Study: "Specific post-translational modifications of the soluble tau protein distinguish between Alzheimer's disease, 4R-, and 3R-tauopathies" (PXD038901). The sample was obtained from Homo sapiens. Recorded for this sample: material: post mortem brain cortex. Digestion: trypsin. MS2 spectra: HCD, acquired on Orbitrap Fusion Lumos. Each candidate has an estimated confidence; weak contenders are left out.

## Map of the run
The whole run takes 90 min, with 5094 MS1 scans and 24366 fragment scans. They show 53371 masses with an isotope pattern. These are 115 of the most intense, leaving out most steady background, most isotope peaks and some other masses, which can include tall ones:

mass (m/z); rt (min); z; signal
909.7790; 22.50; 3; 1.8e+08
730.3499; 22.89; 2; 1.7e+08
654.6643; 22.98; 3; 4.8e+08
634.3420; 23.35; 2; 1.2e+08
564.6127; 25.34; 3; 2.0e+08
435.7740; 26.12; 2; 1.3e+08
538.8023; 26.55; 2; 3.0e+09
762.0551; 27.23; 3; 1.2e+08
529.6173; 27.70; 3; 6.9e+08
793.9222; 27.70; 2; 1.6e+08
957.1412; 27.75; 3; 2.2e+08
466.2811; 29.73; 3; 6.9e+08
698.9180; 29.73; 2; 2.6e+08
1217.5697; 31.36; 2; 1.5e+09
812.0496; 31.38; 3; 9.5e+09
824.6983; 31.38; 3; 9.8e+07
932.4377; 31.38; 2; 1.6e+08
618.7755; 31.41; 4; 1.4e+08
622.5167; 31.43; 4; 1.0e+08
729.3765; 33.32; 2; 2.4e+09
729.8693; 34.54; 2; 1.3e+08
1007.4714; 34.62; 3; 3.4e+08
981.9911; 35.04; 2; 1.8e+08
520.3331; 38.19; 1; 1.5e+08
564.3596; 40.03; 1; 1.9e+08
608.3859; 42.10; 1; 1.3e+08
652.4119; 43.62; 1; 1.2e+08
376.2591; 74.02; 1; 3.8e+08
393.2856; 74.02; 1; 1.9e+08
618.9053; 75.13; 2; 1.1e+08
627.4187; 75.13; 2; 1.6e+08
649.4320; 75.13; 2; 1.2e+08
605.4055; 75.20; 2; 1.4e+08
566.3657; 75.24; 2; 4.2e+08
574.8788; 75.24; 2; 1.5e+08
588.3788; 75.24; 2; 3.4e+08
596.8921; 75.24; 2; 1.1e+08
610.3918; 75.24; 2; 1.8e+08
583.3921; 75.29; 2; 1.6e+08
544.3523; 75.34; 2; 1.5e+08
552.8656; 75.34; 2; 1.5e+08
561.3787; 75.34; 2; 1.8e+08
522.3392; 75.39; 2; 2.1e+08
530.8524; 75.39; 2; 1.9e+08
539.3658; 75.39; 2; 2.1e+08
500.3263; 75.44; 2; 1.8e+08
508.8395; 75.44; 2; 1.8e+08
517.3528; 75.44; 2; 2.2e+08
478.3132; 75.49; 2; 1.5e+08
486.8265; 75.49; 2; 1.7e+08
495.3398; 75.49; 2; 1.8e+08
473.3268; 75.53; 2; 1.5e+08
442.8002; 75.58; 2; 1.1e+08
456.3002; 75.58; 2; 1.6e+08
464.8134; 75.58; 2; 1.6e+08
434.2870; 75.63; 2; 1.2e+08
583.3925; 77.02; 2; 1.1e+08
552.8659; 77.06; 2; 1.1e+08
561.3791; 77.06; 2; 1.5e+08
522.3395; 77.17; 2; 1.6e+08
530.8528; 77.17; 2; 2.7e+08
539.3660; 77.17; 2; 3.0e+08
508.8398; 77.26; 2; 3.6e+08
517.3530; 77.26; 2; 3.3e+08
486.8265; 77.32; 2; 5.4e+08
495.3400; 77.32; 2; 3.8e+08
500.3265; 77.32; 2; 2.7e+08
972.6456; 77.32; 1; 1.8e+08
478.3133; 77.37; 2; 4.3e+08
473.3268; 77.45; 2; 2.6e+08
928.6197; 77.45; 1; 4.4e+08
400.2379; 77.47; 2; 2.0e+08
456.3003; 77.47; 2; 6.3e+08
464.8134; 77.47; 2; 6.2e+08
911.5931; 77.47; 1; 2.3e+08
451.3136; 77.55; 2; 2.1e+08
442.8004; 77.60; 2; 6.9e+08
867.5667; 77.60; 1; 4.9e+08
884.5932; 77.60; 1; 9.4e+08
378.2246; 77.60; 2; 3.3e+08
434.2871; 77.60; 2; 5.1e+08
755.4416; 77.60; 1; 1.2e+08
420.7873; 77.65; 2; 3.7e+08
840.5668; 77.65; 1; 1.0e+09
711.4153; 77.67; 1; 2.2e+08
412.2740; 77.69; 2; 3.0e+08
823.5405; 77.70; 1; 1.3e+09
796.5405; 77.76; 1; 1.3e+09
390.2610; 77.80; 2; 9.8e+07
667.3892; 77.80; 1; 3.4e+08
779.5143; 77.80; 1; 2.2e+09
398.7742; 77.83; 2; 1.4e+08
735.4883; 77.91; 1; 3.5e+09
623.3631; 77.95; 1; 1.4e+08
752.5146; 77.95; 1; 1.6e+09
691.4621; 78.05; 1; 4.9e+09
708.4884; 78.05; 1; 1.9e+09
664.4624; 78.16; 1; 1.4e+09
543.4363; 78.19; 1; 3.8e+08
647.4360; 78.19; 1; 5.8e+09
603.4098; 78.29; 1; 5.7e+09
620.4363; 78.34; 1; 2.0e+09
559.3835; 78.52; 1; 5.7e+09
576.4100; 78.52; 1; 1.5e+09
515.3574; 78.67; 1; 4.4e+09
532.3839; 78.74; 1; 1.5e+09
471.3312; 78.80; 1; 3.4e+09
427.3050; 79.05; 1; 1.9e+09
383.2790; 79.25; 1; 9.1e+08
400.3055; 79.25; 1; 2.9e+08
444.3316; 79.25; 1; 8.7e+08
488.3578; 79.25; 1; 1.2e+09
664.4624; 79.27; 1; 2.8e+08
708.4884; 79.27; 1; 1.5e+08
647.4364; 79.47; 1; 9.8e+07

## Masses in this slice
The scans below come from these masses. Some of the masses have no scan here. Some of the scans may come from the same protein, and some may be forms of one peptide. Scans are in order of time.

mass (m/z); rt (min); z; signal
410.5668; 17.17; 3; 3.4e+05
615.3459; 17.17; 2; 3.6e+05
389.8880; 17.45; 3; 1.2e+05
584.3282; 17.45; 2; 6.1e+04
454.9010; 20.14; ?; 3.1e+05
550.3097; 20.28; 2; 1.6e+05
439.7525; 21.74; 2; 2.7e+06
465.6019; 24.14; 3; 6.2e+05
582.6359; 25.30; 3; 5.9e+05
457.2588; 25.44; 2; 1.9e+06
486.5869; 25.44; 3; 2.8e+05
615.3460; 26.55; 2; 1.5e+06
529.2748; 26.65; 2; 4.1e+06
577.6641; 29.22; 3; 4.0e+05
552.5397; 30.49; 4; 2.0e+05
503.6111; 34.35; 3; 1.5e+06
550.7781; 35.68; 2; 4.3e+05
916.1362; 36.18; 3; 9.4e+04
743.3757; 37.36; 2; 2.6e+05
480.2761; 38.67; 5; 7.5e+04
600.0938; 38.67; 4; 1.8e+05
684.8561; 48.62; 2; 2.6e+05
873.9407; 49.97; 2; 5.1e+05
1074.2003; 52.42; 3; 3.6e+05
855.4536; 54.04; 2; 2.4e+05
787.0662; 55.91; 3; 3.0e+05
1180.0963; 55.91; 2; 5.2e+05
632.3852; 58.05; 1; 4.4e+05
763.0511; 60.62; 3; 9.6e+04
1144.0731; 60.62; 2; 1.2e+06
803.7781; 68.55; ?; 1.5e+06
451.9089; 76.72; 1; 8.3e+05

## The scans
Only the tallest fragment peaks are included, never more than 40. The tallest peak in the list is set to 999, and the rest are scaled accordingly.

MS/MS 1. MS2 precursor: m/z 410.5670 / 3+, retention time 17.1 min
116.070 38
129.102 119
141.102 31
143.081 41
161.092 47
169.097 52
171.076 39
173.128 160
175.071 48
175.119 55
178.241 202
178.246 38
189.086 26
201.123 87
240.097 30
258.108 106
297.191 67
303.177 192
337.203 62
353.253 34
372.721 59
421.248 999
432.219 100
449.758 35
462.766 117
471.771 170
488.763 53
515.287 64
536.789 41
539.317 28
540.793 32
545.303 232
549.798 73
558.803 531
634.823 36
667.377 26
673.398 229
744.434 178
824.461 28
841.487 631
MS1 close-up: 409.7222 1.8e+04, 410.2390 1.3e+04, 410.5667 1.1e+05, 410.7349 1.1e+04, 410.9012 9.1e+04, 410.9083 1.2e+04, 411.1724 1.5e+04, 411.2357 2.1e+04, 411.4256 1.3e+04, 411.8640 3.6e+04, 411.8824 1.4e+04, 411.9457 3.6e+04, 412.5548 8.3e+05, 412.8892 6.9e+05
Suggested sequence: ISSTPAKLEQR - 99%
Source protein: Basement membrane-specific heparan sulfate proteoglycan core protein (HSPG2, P98160)
Peak assignments:
175.119,y1+
303.177,y2+
432.219,y3+
545.303,y4+
673.398,y5+
337.203,y5++
744.434,y6+
372.721,y6++
841.487,y7+
421.248,y7++
471.771,y8++
515.287,y9++
558.803,y10++
201.123,b2+
824.461,y7-NH3+
462.766,y8-H2O++
549.798,y10-H2O++
667.377,b7-H2O+
173.128,a2+
141.102,internal PA-CO
161.092,internal ST-CO
169.097,internal PA
171.076,internal ST-H2O
175.071,internal SS
189.086,internal ST
240.097,internal EQ-H2O
258.108,internal EQ
297.191,internal PAK
539.317,internal PAKLE

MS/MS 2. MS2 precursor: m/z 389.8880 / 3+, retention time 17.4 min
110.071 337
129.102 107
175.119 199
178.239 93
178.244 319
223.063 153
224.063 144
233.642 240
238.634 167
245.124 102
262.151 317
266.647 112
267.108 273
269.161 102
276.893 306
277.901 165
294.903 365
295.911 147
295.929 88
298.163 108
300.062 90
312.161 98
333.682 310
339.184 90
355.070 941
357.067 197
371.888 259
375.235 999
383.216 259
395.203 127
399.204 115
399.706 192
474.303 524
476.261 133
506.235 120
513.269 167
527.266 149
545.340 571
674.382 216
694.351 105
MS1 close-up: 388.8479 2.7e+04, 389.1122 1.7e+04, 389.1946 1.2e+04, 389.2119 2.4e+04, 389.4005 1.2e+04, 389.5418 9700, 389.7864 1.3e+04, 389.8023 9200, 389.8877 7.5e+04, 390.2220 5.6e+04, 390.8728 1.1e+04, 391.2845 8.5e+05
Suggested sequence: HEKVEAVLSR - 99%
Source protein: EMILIN-1 (EMILIN1, Q9Y6C2)
Peak assignments:
175.119,y1+
262.151,y2+
375.235,y3+
474.303,y4+
545.340,y5+
674.382,y6+
267.108,b2+
395.203,b3+
312.161,b5++
694.351,b6+
245.124,y2-NH3+
476.261,b4-H2O+
238.634,b4-H2O++
110.071,immonium H

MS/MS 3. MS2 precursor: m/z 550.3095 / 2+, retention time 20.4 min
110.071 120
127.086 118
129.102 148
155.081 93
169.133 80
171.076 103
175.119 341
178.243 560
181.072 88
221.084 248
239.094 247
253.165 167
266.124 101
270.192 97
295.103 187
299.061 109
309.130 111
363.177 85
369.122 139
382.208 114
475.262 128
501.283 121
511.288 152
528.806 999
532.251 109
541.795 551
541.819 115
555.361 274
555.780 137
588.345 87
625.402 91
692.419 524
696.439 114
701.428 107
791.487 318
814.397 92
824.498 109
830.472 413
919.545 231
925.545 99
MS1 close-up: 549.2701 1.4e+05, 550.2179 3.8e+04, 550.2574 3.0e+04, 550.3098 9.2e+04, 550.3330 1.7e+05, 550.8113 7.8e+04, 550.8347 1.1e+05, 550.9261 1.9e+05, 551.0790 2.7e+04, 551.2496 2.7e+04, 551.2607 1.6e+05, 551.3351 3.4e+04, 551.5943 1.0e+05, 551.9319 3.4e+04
Suggested sequence: (carb)-HQVHGPLLR - 85%
Source protein: Basement membrane-specific heparan sulfate proteoglycan core protein (HSPG2, P98160)
Peak assignments:
175.119,y1+
555.361,y5+
692.419,y6+
791.487,y7+
919.545,y8+
181.072,b1+
309.130,b2+
270.192,y2-H2O+
541.795,prec-NH3++
110.071,immonium H

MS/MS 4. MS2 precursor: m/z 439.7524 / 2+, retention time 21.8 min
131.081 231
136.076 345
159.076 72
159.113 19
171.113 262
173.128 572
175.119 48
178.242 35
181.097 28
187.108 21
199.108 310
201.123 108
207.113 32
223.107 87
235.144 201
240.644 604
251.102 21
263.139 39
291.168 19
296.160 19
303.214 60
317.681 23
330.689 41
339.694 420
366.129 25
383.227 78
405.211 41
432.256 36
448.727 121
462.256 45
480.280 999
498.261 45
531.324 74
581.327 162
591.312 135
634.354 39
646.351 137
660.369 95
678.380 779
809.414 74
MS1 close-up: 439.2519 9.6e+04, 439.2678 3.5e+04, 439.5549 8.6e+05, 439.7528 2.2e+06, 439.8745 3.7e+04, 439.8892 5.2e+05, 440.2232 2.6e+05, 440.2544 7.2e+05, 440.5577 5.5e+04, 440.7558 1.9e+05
Suggested sequence: not identified

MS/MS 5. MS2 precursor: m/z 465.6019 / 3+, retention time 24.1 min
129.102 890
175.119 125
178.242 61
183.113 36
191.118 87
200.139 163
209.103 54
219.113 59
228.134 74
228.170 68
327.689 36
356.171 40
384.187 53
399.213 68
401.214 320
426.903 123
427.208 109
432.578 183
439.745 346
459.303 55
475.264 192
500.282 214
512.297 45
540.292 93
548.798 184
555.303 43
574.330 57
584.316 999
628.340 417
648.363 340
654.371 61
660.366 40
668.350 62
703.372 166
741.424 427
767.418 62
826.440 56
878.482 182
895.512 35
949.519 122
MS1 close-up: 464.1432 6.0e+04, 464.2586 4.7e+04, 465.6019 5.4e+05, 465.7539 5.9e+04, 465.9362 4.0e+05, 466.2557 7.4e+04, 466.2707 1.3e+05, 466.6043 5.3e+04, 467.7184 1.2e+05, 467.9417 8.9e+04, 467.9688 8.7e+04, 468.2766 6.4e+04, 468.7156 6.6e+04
Suggested sequence: VKAFAHLQVPER - 99%
Source protein: Basement membrane-specific heparan sulfate proteoglycan core protein (HSPG2, P98160)
Peak assignments:
175.119,y1+
401.214,y3+
500.282,y4+
628.340,y5+
741.424,y6+
878.482,y7+
439.745,y7++
949.519,y8+
475.264,y8++
548.798,y9++
584.316,y10++
648.363,y11++
432.578,y11+++
228.170,b2+
654.371,b6+
327.689,b6++
895.512,b8+
384.187,y3-NH3+
191.118,internal AF-CO
200.139,internal KA
209.103,internal AH
219.113,internal AF
228.134,internal QV
356.171,internal FAH
427.208,internal AFAH

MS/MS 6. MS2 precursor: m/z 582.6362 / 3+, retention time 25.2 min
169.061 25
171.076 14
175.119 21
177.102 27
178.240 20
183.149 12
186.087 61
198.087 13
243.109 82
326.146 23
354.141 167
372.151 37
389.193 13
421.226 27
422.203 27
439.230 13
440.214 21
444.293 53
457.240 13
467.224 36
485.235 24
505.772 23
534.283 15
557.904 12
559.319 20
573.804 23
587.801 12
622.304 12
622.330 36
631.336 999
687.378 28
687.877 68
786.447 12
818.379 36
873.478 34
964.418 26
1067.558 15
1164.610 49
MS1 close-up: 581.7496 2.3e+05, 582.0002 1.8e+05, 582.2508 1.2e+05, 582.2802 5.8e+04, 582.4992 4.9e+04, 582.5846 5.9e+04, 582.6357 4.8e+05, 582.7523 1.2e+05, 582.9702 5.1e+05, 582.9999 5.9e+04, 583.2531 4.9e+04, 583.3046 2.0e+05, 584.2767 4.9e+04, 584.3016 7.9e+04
Suggested sequence: EGGQLPPGHSVQDGVLR - 99%
Source protein: Basement membrane-specific heparan sulfate proteoglycan core protein (HSPG2, P98160)
Peak assignments:
175.119,y1+
444.293,y4+
559.319,y5+
687.378,y6+
786.447,y7+
873.478,y8+
505.772,y9++
1067.558,y10+
534.283,y10++
1164.610,y11+
631.336,y12++
687.877,y13++
372.151,b4+
485.235,b5+
573.804,y11-H2O++
622.330,y12-H2O++
169.061,b2-H2O+
354.141,b4-H2O+
467.224,b5-H2O+
457.240,a5+
186.087,internal GQ
243.109,internal GGQ
389.193,internal PPGH

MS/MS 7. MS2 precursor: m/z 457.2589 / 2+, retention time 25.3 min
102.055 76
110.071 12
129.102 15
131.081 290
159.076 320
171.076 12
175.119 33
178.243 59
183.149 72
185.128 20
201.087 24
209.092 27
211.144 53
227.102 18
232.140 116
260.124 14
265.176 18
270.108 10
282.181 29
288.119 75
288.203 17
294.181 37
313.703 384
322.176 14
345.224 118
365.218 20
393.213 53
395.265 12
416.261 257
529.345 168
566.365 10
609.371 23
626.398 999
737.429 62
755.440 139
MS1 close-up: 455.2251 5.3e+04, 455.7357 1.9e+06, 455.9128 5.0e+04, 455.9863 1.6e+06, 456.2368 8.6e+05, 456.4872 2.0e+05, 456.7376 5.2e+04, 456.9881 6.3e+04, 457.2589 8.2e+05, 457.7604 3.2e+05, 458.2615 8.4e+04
Suggested sequence: SAEPLALGR - 99%
Source protein: Basement membrane-specific heparan sulfate proteoglycan core protein (HSPG2, P98160)
Peak assignments:
175.119,y1+
232.140,y2+
345.224,y3+
416.261,y4+
529.345,y5+
265.176,y5++
626.398,y6+
313.703,y6++
755.440,y7+
159.076,b2+
288.119,b3+
609.371,y6-NH3+
737.429,y7-H2O+
270.108,b3-H2O+
131.081,a2+
260.124,a3+
183.149,internal PL-CO
185.128,internal LA
201.087,internal AE
209.092,internal EP-H2O
211.144,internal PL
227.102,internal EP
282.181,internal PLA
395.265,internal PLAL
102.055,immonium E

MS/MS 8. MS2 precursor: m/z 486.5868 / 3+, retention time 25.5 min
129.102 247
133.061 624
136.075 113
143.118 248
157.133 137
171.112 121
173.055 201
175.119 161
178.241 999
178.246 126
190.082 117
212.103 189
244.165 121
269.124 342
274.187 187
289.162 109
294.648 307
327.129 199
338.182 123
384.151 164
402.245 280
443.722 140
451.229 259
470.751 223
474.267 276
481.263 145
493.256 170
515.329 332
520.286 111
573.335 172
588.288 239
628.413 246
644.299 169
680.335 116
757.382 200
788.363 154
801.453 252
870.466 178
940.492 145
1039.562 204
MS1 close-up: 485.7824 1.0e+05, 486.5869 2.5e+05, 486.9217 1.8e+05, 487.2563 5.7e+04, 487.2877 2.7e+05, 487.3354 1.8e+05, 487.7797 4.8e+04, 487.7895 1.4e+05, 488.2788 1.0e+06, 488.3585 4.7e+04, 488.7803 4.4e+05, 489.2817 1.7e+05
Suggested sequence: ATARN(deam)ELLHFER - 65%
Source protein: Basement membrane-specific heparan sulfate proteoglycan core protein (HSPG2, P98160), if the peptide is right
Peak assignments:
175.119,y1+
451.229,y3+
588.288,y4+
294.648,y4++
644.299,b6+
757.382,b7+
870.466,b8+

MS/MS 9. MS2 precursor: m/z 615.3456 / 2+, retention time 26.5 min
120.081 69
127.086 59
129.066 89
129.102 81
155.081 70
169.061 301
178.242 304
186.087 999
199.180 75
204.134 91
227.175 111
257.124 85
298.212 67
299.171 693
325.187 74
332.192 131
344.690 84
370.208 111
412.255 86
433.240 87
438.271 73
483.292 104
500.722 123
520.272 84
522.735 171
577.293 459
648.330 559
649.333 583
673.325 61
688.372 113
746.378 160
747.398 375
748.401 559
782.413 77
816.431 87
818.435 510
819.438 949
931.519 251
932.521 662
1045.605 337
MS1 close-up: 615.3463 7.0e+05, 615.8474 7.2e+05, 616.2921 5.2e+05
Suggested sequence: GQLLAVAGSTGAGK - 99%
Source protein: Cystic fibrosis transmembrane conductance regulator (CFTR, P13569)
Peak assignments:
204.134,y2+
332.192,y4+
433.240,y5+
520.272,y6+
577.293,y7+
648.330,y8+
747.398,y9+
818.435,y10+
931.519,y11+
186.087,b2+
299.171,b3+
412.255,b4+
483.292,b5+
129.102,y1-H2O+
169.061,b2-NH3+
129.066,internal AG
199.180,internal LL-CO
227.175,internal LL
298.212,internal LLA

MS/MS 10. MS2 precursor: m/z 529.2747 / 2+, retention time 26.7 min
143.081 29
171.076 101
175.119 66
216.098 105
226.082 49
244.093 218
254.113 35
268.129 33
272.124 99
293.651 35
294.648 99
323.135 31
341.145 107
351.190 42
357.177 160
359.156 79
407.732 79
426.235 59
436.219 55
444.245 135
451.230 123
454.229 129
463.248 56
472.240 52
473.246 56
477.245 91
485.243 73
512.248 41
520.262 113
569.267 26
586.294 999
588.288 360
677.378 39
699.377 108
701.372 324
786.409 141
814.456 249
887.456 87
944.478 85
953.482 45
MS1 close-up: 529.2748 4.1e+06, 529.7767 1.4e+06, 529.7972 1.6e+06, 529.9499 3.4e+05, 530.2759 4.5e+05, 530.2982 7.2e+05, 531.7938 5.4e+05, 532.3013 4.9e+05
Suggested sequence: NELLHFER - 99%
Source protein: Basement membrane-specific heparan sulfate proteoglycan core protein (HSPG2, P98160)
Peak assignments:
175.119,y1+
451.230,y3+
588.288,y4+
294.648,y4++
701.372,y5+
351.190,y5++
814.456,y6+
407.732,y6++
244.093,b2+
357.177,b3+
463.248,y7-H2O++
226.082,b2-H2O+
216.098,a2+

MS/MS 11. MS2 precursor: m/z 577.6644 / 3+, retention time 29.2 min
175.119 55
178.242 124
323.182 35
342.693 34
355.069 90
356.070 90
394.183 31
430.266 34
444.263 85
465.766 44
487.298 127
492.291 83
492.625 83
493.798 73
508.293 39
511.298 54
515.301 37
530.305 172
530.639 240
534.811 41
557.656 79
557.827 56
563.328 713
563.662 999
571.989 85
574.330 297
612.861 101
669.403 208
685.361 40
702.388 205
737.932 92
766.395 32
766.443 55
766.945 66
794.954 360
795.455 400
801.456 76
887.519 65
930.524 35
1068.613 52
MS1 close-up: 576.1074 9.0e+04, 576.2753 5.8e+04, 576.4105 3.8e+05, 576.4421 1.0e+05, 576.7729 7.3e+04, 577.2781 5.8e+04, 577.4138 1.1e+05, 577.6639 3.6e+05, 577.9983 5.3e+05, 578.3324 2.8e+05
Suggested sequence: (carb)-VGGHLRPGIVQSGGVVR - 80%
Source protein: Basement membrane-specific heparan sulfate proteoglycan core protein (HSPG2, P98160), if the peptide is right
Peak assignments:
175.119,y1+
487.298,y5+
574.330,y6+
702.388,y7+
801.456,y8+
1068.613,y11+
534.811,y11++
612.861,y12++
669.403,y13++
737.932,y14++
492.291,y14+++
766.443,y15++
511.298,y15+++
794.954,y16++
530.305,y16+++
394.183,b4+
930.524,b9+
465.766,b9++
515.301,b10++
685.361,y7-NH3+
342.693,y7-H2O++
323.182,b6-H2O++
571.989,prec-NH3+++
492.625,y14+++ M+1
530.639,y16+++ M+1
766.945,y15++ M+1
795.455,y16++ M+1

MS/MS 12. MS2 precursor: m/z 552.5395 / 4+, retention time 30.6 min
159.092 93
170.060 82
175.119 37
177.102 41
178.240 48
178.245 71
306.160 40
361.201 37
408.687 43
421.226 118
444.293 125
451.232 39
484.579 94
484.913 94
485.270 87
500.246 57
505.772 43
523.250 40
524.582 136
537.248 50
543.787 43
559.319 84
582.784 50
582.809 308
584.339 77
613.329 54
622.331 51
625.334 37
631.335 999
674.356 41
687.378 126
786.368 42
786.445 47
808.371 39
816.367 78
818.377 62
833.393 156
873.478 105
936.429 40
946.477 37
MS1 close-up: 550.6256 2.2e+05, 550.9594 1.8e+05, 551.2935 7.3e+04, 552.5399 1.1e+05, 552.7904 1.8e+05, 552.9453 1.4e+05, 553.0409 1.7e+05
Relative to scan 6, the neutral mass is about 461.24 Da heavier. Shared peaks include that scan's y1+, y4+, y5+, y6+, y7+, y8+, y9++ and y12++. Shifted by that mass: that scan's b4+ to 833.393 (b7+ here), b5+ to 946.477 (b8+ here).
Suggested sequence: WFKEGGQLPPGHSVQDGVLR - 99%
Source protein: Basement membrane-specific heparan sulfate proteoglycan core protein (HSPG2, P98160)
Peak assignments:
175.119,y1+
444.293,y4+
559.319,y5+
687.378,y6+
786.445,y7+
873.478,y8+
505.772,y9++
582.809,y11++
631.335,y12++
421.226,y12+++
625.334,y18+++
674.356,y19+++
833.393,b7+
946.477,b8+
622.331,y12-H2O++
816.367,b7-NH3+
408.687,b7-NH3++
306.160,a2+
159.092,immonium W

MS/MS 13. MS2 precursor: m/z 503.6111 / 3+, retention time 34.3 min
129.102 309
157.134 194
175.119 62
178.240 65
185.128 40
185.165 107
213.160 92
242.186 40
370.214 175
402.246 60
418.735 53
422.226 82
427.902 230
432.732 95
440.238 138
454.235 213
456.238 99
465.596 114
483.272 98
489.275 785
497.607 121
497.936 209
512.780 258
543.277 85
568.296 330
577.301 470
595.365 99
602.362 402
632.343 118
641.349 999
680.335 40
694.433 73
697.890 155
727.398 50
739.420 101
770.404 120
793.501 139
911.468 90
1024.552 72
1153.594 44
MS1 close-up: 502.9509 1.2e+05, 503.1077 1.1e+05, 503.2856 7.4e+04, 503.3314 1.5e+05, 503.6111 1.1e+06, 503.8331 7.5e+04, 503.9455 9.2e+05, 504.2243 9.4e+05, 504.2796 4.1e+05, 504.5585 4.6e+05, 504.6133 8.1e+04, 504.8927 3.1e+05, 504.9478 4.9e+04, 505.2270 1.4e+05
Suggested sequence: (carb)-AIKELGDHVTNLR - 85%
Source protein: Ferritin heavy chain (FTH1, P02794)
Peak assignments:
175.119,y1+
402.246,y3+
602.362,y5+
739.420,y6+
370.214,y6++
911.468,y8+
456.238,y8++
1024.552,y9+
512.780,y9++
1153.594,y10+
577.301,y10++
641.349,y11++
427.902,y11+++
697.890,y12++
465.596,y12+++
770.404,b7+
454.235,b8++
568.296,y10-H2O++
632.343,y11-H2O++
497.607,prec-H2O+++
497.936,prec-NH3+++
242.186,internal IK

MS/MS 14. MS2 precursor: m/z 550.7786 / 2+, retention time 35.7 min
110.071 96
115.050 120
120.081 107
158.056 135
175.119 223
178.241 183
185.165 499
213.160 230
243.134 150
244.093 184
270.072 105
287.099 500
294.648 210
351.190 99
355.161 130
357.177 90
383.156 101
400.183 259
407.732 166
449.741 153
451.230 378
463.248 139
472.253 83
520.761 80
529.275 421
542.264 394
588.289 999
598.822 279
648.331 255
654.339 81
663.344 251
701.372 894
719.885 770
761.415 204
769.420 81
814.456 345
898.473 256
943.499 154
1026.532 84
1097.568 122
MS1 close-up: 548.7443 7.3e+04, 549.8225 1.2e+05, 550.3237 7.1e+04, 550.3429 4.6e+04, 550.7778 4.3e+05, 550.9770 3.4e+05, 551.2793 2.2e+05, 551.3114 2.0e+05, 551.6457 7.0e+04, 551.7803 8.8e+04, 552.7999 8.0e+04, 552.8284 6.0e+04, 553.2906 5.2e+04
Compared with scan 10, the neutral mass is about 43.01 Da heavier. Recurring here: that scan's y1+, y3+, y4+, y4++, y5+, y5++, y6+ and y6++. Moved by the same mass: scan 10's b2+ to 287.099, b3+ to 400.183.
Suggested sequence: (carb)-NELLHFER - 80%
Source protein: Basement membrane-specific heparan sulfate proteoglycan core protein (HSPG2, P98160), if the peptide is right
Peak assignments:
175.119,y1+
451.230,y3+
588.289,y4+
294.648,y4++
701.372,y5+
351.190,y5++
814.456,y6+
407.732,y6++
943.499,y7+
472.253,y7++
158.056,b1+
287.099,b2+
400.183,b3+
463.248,y7-H2O++
270.072,b2-NH3+
383.156,b3-NH3+
542.264,prec-NH3++
243.134,internal EL
110.071,immonium H
120.081,immonium F

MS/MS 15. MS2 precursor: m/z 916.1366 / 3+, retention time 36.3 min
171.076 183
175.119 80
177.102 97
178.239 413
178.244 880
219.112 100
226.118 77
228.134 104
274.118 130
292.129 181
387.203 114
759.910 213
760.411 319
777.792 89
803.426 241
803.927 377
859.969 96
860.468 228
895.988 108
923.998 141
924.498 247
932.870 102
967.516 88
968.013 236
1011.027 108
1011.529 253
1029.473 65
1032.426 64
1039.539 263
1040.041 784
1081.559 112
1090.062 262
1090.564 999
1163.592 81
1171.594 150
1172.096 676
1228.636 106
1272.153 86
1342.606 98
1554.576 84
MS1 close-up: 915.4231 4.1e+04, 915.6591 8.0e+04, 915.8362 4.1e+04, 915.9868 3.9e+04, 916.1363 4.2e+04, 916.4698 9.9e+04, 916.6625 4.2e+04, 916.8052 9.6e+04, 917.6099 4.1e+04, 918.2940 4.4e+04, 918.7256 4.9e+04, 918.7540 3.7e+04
Suggested sequence: GFSLYTGSSGALSP(ox)GGPQAQIAPRPASR - 30%
Source protein: EMILIN-1 (EMILIN1, Q9Y6C2), if the peptide is right
Peak assignments:
175.119,y1+
759.910,y15++
803.426,y16++
859.969,y17++
923.998,y19++
967.516,y20++
1011.027,y21++
1039.539,y22++
1090.062,y23++
1171.594,y24++
292.129,b3+
1081.559,y23-NH3++
274.118,b3-H2O+
387.203,b4-H2O+
177.102,a2+
760.411,y15++ M+1
803.927,y16++ M+1
924.498,y19++ M+1
1011.529,y21++ M+1

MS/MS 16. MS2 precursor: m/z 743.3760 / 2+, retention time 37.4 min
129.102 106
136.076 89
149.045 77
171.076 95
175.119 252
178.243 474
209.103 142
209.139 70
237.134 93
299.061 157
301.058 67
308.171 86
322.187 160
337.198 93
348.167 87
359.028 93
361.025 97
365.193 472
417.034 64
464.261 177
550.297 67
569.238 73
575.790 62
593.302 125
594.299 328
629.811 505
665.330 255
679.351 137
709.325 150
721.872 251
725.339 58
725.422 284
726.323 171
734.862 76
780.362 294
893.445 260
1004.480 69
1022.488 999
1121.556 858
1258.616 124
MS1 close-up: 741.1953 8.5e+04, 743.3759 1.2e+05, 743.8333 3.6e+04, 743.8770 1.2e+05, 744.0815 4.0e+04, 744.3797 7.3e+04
Suggested sequence: (carb)-IAHVELADAGQYR - 90%
Source protein: Basement membrane-specific heparan sulfate proteoglycan core protein (HSPG2, P98160)
Peak assignments:
175.119,y1+
594.299,y5+
709.325,y6+
780.362,y7+
893.445,y8+
1022.488,y9+
1121.556,y10+
1258.616,y11+
629.811,y11++
665.330,y12++
365.193,b3+
464.261,b4+
593.302,b5+
1004.480,y9-H2O+
129.102,a1+
337.198,a3+
734.862,prec-NH3++
209.103,internal AH
209.139,internal HV-CO
237.134,internal HV
308.171,internal AHV
136.076,immonium Y

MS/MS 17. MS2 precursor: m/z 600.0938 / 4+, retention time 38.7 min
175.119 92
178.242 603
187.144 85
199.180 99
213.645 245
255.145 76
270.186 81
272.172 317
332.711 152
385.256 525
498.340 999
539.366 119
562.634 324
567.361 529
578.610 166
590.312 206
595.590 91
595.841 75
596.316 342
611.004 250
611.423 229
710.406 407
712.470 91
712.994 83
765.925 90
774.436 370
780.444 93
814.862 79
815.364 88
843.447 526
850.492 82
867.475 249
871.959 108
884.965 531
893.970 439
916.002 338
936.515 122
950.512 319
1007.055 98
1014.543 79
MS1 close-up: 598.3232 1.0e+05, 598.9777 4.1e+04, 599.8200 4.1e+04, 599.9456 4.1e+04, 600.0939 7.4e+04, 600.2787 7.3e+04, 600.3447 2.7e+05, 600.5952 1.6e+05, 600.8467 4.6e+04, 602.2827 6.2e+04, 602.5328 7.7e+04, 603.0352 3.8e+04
Suggested sequence: LRSPLPWQHRLEGDTLIIPR - 99%
Source protein: Basement membrane-specific heparan sulfate proteoglycan core protein (HSPG2, P98160)
Peak assignments:
175.119,y1+
272.172,y2+
385.256,y3+
498.340,y4+
611.423,y5+
712.470,y6+
710.406,y12++
774.436,y13++
867.475,y14++
916.002,y15++
611.004,y15+++
567.361,b5+
332.711,b6++
850.492,b7+
843.447,b14++
562.634,b14+++
893.970,b15++
596.316,b15+++
950.512,b16++
1007.055,b17++
255.145,y2-NH3+
765.925,y13-NH3++
884.965,b15-H2O++
539.366,a5+
595.590,prec-H2O++++
595.841,prec-NH3++++

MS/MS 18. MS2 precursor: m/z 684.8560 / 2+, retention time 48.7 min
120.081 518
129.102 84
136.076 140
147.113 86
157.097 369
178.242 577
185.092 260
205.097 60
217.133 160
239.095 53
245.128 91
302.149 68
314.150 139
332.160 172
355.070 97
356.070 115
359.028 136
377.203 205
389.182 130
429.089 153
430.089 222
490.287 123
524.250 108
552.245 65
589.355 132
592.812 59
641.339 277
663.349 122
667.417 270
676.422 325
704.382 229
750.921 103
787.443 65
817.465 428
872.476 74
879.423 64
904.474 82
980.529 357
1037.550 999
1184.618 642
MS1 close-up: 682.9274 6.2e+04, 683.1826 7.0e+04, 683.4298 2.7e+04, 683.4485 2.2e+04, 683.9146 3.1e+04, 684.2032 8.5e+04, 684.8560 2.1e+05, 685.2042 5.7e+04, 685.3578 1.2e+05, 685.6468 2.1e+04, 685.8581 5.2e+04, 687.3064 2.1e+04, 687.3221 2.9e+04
Suggested sequence: SPFGYLDVLTEK - 99%
Source protein: Cystic fibrosis transmembrane conductance regulator (CFTR, P13569)
Peak assignments:
147.113,y1+
377.203,y3+
490.287,y4+
589.355,y5+
704.382,y6+
817.465,y7+
980.529,y8+
1037.550,y9+
1184.618,y10+
592.812,y10++
641.339,y11++
185.092,b2+
332.160,b3+
389.182,b4+
552.245,b5+
879.423,b8+
129.102,y1-H2O+
314.150,b3-H2O+
157.097,a2+
524.250,a5+
205.097,internal FG
217.133,internal PF-CO
245.128,internal PF
302.149,internal PFG
120.081,immonium F
136.076,immonium Y

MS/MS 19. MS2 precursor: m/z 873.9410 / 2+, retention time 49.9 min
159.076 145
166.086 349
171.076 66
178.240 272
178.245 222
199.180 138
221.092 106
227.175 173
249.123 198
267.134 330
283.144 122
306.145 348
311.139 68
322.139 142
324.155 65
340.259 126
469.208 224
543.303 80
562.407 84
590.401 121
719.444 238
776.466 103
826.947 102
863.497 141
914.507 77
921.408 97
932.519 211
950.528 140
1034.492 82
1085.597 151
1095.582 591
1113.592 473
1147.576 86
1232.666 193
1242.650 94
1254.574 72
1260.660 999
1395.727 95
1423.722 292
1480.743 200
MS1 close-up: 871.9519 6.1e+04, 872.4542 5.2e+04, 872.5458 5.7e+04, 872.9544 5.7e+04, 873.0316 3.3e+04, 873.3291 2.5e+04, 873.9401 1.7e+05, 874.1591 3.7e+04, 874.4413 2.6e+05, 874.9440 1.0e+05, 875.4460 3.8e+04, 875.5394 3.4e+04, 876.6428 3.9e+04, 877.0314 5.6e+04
Suggested sequence: ILILHEGSSYFYGTF - 99%
Source protein: Cystic fibrosis transmembrane conductance regulator (CFTR, P13569)
Peak assignments:
166.086,y1+
267.134,y2+
324.155,y3+
227.175,b2+
340.259,b3+
590.401,b5+
719.444,b6+
776.466,b7+
863.497,b8+
950.528,b9+
1113.592,b10+
1260.660,b11+
1423.722,b12+
1480.743,b13+
249.123,y2-H2O+
306.145,y3-H2O+
469.208,y4-H2O+
932.519,b9-H2O+
1095.582,b10-H2O+
1242.650,b11-H2O+
199.180,a2+
562.407,a5+
1085.597,a10+
1232.666,a11+
1395.727,a12+
159.076,internal GT
221.092,internal YG
283.144,internal YF-CO
311.139,internal YF
322.139,internal YGT

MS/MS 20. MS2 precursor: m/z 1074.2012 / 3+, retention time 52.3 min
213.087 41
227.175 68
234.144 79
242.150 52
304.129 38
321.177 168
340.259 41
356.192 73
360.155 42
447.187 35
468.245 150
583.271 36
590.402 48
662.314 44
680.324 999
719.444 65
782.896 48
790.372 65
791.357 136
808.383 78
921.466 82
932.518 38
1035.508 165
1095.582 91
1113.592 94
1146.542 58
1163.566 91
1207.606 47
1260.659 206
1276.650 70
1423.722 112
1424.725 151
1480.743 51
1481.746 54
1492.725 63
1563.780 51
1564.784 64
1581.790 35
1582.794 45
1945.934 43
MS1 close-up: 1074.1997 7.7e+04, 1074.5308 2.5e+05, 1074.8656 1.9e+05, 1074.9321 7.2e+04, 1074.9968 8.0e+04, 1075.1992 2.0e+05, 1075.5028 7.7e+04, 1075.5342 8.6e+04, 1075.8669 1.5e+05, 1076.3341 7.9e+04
Relative to scan 19, the neutral mass is about 1473.71 Da heavier. Shared peaks include that scan's b2+, b3+, b5+, b6+, b10+, b11+, b12+ and b13+.
Suggested sequence: ILILHEGSSYFYGTFSELQNLQPDFSSK - 99%
Source protein: Cystic fibrosis transmembrane conductance regulator (CFTR, P13569)
Peak assignments:
234.144,y2+
321.177,y3+
468.245,y4+
583.271,y5+
680.324,y6+
808.383,y7+
921.466,y8+
1035.508,y9+
1163.566,y10+
1276.650,y11+
1492.725,y13+
227.175,b2+
340.259,b3+
590.402,b5+
719.444,b6+
1113.592,b10+
1260.659,b11+
1423.722,b12+
1480.743,b13+
1581.790,b14+
662.314,y6-H2O+
790.372,y7-H2O+
791.357,y7-NH3+
1146.542,y10-NH3+
932.518,b9-H2O+
1095.582,b10-H2O+
1563.780,b14-H2O+
213.087,internal PD
242.150,internal LQ
356.192,internal LQN
360.155,internal PDF
447.187,internal PDFS
1424.725,b12+ M+1
1481.746,b13+ M+1
1564.784,b14-H2O+ M+1
1582.794,b14+ M+1

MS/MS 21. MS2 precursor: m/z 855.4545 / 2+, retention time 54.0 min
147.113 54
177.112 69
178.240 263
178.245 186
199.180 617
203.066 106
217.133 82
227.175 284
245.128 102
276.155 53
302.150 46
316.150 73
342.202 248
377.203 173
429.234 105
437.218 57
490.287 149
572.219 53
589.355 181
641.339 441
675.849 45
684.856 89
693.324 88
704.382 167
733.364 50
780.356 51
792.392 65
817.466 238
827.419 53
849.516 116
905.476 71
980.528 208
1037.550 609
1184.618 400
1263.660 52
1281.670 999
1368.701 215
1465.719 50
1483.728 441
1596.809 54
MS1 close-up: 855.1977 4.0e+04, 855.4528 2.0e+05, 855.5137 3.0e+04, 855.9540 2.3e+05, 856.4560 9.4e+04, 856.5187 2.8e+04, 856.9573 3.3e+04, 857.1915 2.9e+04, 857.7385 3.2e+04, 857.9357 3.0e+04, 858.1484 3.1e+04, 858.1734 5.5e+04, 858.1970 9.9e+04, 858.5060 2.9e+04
Relative to scan 18, the neutral mass is about 341.20 Da heavier. Shared peaks include scan 18's y4+, y5+, y6+, y7+, y8+, y9+, y10+ and y11++.
Suggested sequence: LLDSPFGYLDVLTEK - 99%
Source protein: Cystic fibrosis transmembrane conductance regulator (CFTR, P13569)
Peak assignments:
147.113,y1+
276.155,y2+
377.203,y3+
490.287,y4+
589.355,y5+
704.382,y6+
817.466,y7+
980.528,y8+
1037.550,y9+
1184.618,y10+
1281.670,y11+
641.339,y11++
1368.701,y12+
684.856,y12++
1483.728,y13+
1596.809,y14+
227.175,b2+
342.202,b3+
429.234,b4+
1263.660,y11-H2O+
675.849,y12-H2O++
1465.719,y13-H2O+
733.364,y13-H2O++
199.180,a2+
203.066,internal DS
217.133,internal PF-CO
245.128,internal PF
302.150,internal PFG
316.150,internal LDS
693.324,internal PFGYLD

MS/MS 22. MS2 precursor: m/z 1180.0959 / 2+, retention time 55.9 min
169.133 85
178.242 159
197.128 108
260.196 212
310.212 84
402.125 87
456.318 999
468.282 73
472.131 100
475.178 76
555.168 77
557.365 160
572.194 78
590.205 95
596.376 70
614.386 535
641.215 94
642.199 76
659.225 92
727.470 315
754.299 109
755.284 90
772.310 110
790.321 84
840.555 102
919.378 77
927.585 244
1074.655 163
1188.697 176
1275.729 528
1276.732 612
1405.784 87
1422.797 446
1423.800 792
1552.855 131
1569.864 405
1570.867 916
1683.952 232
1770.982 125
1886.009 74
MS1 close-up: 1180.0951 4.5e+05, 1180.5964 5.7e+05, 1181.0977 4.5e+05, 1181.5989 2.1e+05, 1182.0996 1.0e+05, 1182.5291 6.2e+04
Suggested sequence: TSNGDDSLFFSNFSLLGTPVLK - 99%
Source protein: Cystic fibrosis transmembrane conductance regulator (CFTR, P13569)
Peak assignments:
260.196,y2+
456.318,y4+
557.365,y5+
614.386,y6+
727.470,y7+
840.555,y8+
927.585,y9+
1074.655,y10+
1188.697,y11+
1275.729,y12+
1422.797,y13+
1569.864,y14+
475.178,b5+
590.205,b6+
790.321,b8+
596.376,y6-H2O+
572.194,b6-H2O+
659.225,b7-H2O+
772.310,b8-H2O+
919.378,b9-H2O+
169.133,internal PV-CO
197.128,internal PV
310.212,internal PVL
402.125,internal NGDD
1276.732,y12+ M+1

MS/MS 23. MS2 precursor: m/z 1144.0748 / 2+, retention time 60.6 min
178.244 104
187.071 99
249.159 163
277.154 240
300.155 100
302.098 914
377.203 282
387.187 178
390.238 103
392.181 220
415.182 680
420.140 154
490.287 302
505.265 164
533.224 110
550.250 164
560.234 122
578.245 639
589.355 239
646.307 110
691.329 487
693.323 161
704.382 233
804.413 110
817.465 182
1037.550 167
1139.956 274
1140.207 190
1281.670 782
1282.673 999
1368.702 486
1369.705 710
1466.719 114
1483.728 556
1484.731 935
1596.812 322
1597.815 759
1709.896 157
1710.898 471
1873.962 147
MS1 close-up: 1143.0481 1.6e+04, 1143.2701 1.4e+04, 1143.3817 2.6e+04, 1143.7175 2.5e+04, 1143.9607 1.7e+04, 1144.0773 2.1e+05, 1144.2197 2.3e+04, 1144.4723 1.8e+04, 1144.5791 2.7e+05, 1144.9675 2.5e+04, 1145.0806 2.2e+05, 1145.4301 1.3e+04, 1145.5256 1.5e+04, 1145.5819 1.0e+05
Relative to scan 21, the neutral mass is about 577.24 Da heavier. The peaks in common include scan 21's y5+, y6+, y7+, y9+, y11+, y12+, y13+ and y14+. Moved by the same mass: scan 21's b2+ to 804.413 (b7+ here).
Suggested sequence: DADLYLLDSPFGYLDVLTEK - 99%
Source protein: Cystic fibrosis transmembrane conductance regulator (CFTR, P13569)
Peak assignments:
377.203,y3+
490.287,y4+
589.355,y5+
704.382,y6+
817.465,y7+
1037.550,y9+
1281.670,y11+
1368.702,y12+
1483.728,y13+
1596.812,y14+
1709.896,y15+
187.071,b2+
302.098,b3+
415.182,b4+
578.245,b5+
691.329,b6+
804.413,b7+
560.234,b5-H2O+
387.187,a4+
550.250,a5+
249.159,internal LY-CO
277.154,internal LY
300.155,internal ADL
390.238,internal LYL
392.181,internal DLY
505.265,internal DLYL
693.323,internal PFGYLD
1282.673,y11+ M+1
1369.705,y12+ M+1
1484.731,y13+ M+1

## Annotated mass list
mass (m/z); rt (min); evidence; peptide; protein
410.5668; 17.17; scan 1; ISSTPAKLEQR; HSPG2
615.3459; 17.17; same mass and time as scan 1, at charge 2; ISSTPAKLEQR; HSPG2
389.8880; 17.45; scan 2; HEKVEAVLSR; EMILIN1
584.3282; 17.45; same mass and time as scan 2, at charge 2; HEKVEAVLSR; EMILIN1
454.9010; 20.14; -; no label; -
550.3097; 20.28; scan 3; (carb)-HQVHGPLLR; HSPG2
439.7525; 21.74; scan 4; no label; -
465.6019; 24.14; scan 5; VKAFAHLQVPER; HSPG2
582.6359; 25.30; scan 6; EGGQLPPGHSVQDGVLR; HSPG2
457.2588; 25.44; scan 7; SAEPLALGR; HSPG2
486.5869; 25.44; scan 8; ATARN(deam)ELLHFER (uncertain); HSPG2, if the peptide is right
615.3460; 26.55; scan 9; GQLLAVAGSTGAGK; CFTR
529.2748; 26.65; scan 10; NELLHFER; HSPG2
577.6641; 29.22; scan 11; (carb)-VGGHLRPGIVQSGGVVR (uncertain); HSPG2, if the peptide is right
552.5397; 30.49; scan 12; WFKEGGQLPPGHSVQDGVLR; HSPG2
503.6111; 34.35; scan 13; (carb)-AIKELGDHVTNLR; FTH1
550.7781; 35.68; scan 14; (carb)-NELLHFER (uncertain); HSPG2, if the peptide is right
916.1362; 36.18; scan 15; GFSLYTGSSGALSP(ox)GGPQAQIAPRPASR (only a guess); EMILIN1, if the peptide is right
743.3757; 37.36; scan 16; (carb)-IAHVELADAGQYR; HSPG2
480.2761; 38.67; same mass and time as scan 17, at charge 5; LRSPLPWQHRLEGDTLIIPR; HSPG2
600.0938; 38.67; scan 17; LRSPLPWQHRLEGDTLIIPR; HSPG2
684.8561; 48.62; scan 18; SPFGYLDVLTEK; CFTR
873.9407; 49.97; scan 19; ILILHEGSSYFYGTF; CFTR
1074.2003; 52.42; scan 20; ILILHEGSSYFYGTFSELQNLQPDFSSK; CFTR
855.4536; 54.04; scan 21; LLDSPFGYLDVLTEK; CFTR
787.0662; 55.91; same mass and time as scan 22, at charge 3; TSNGDDSLFFSNFSLLGTPVLK; CFTR
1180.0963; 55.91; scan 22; TSNGDDSLFFSNFSLLGTPVLK; CFTR
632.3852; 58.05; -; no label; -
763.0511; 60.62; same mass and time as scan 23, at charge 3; DADLYLLDSPFGYLDVLTEK; CFTR
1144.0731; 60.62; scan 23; DADLYLLDSPFGYLDVLTEK; CFTR
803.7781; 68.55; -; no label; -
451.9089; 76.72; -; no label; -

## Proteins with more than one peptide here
- Scans 1, 3, 5, 6, 7, 10, 12, 16 and 17: 9 peptides of Basement membrane-specific heparan sulfate proteoglycan core protein (HSPG2, P98160). These scans cover residues 2871-2879, 3149-3159, 3248-3267, 3347-3354, 3433-3452, 3542-3554, 3650-3661 and 4004-4012 of its 4391 residues. Scans 8, 11 and 14 may belong here too.
- Scans 9, 18, 19, 20, 21, 22 and 23: 7 peptides of Cystic fibrosis transmembrane conductance regulator (CFTR, P13569). These scans cover residues 421-442, 451-464, 565-584 and 616-643 of its 1480 residues.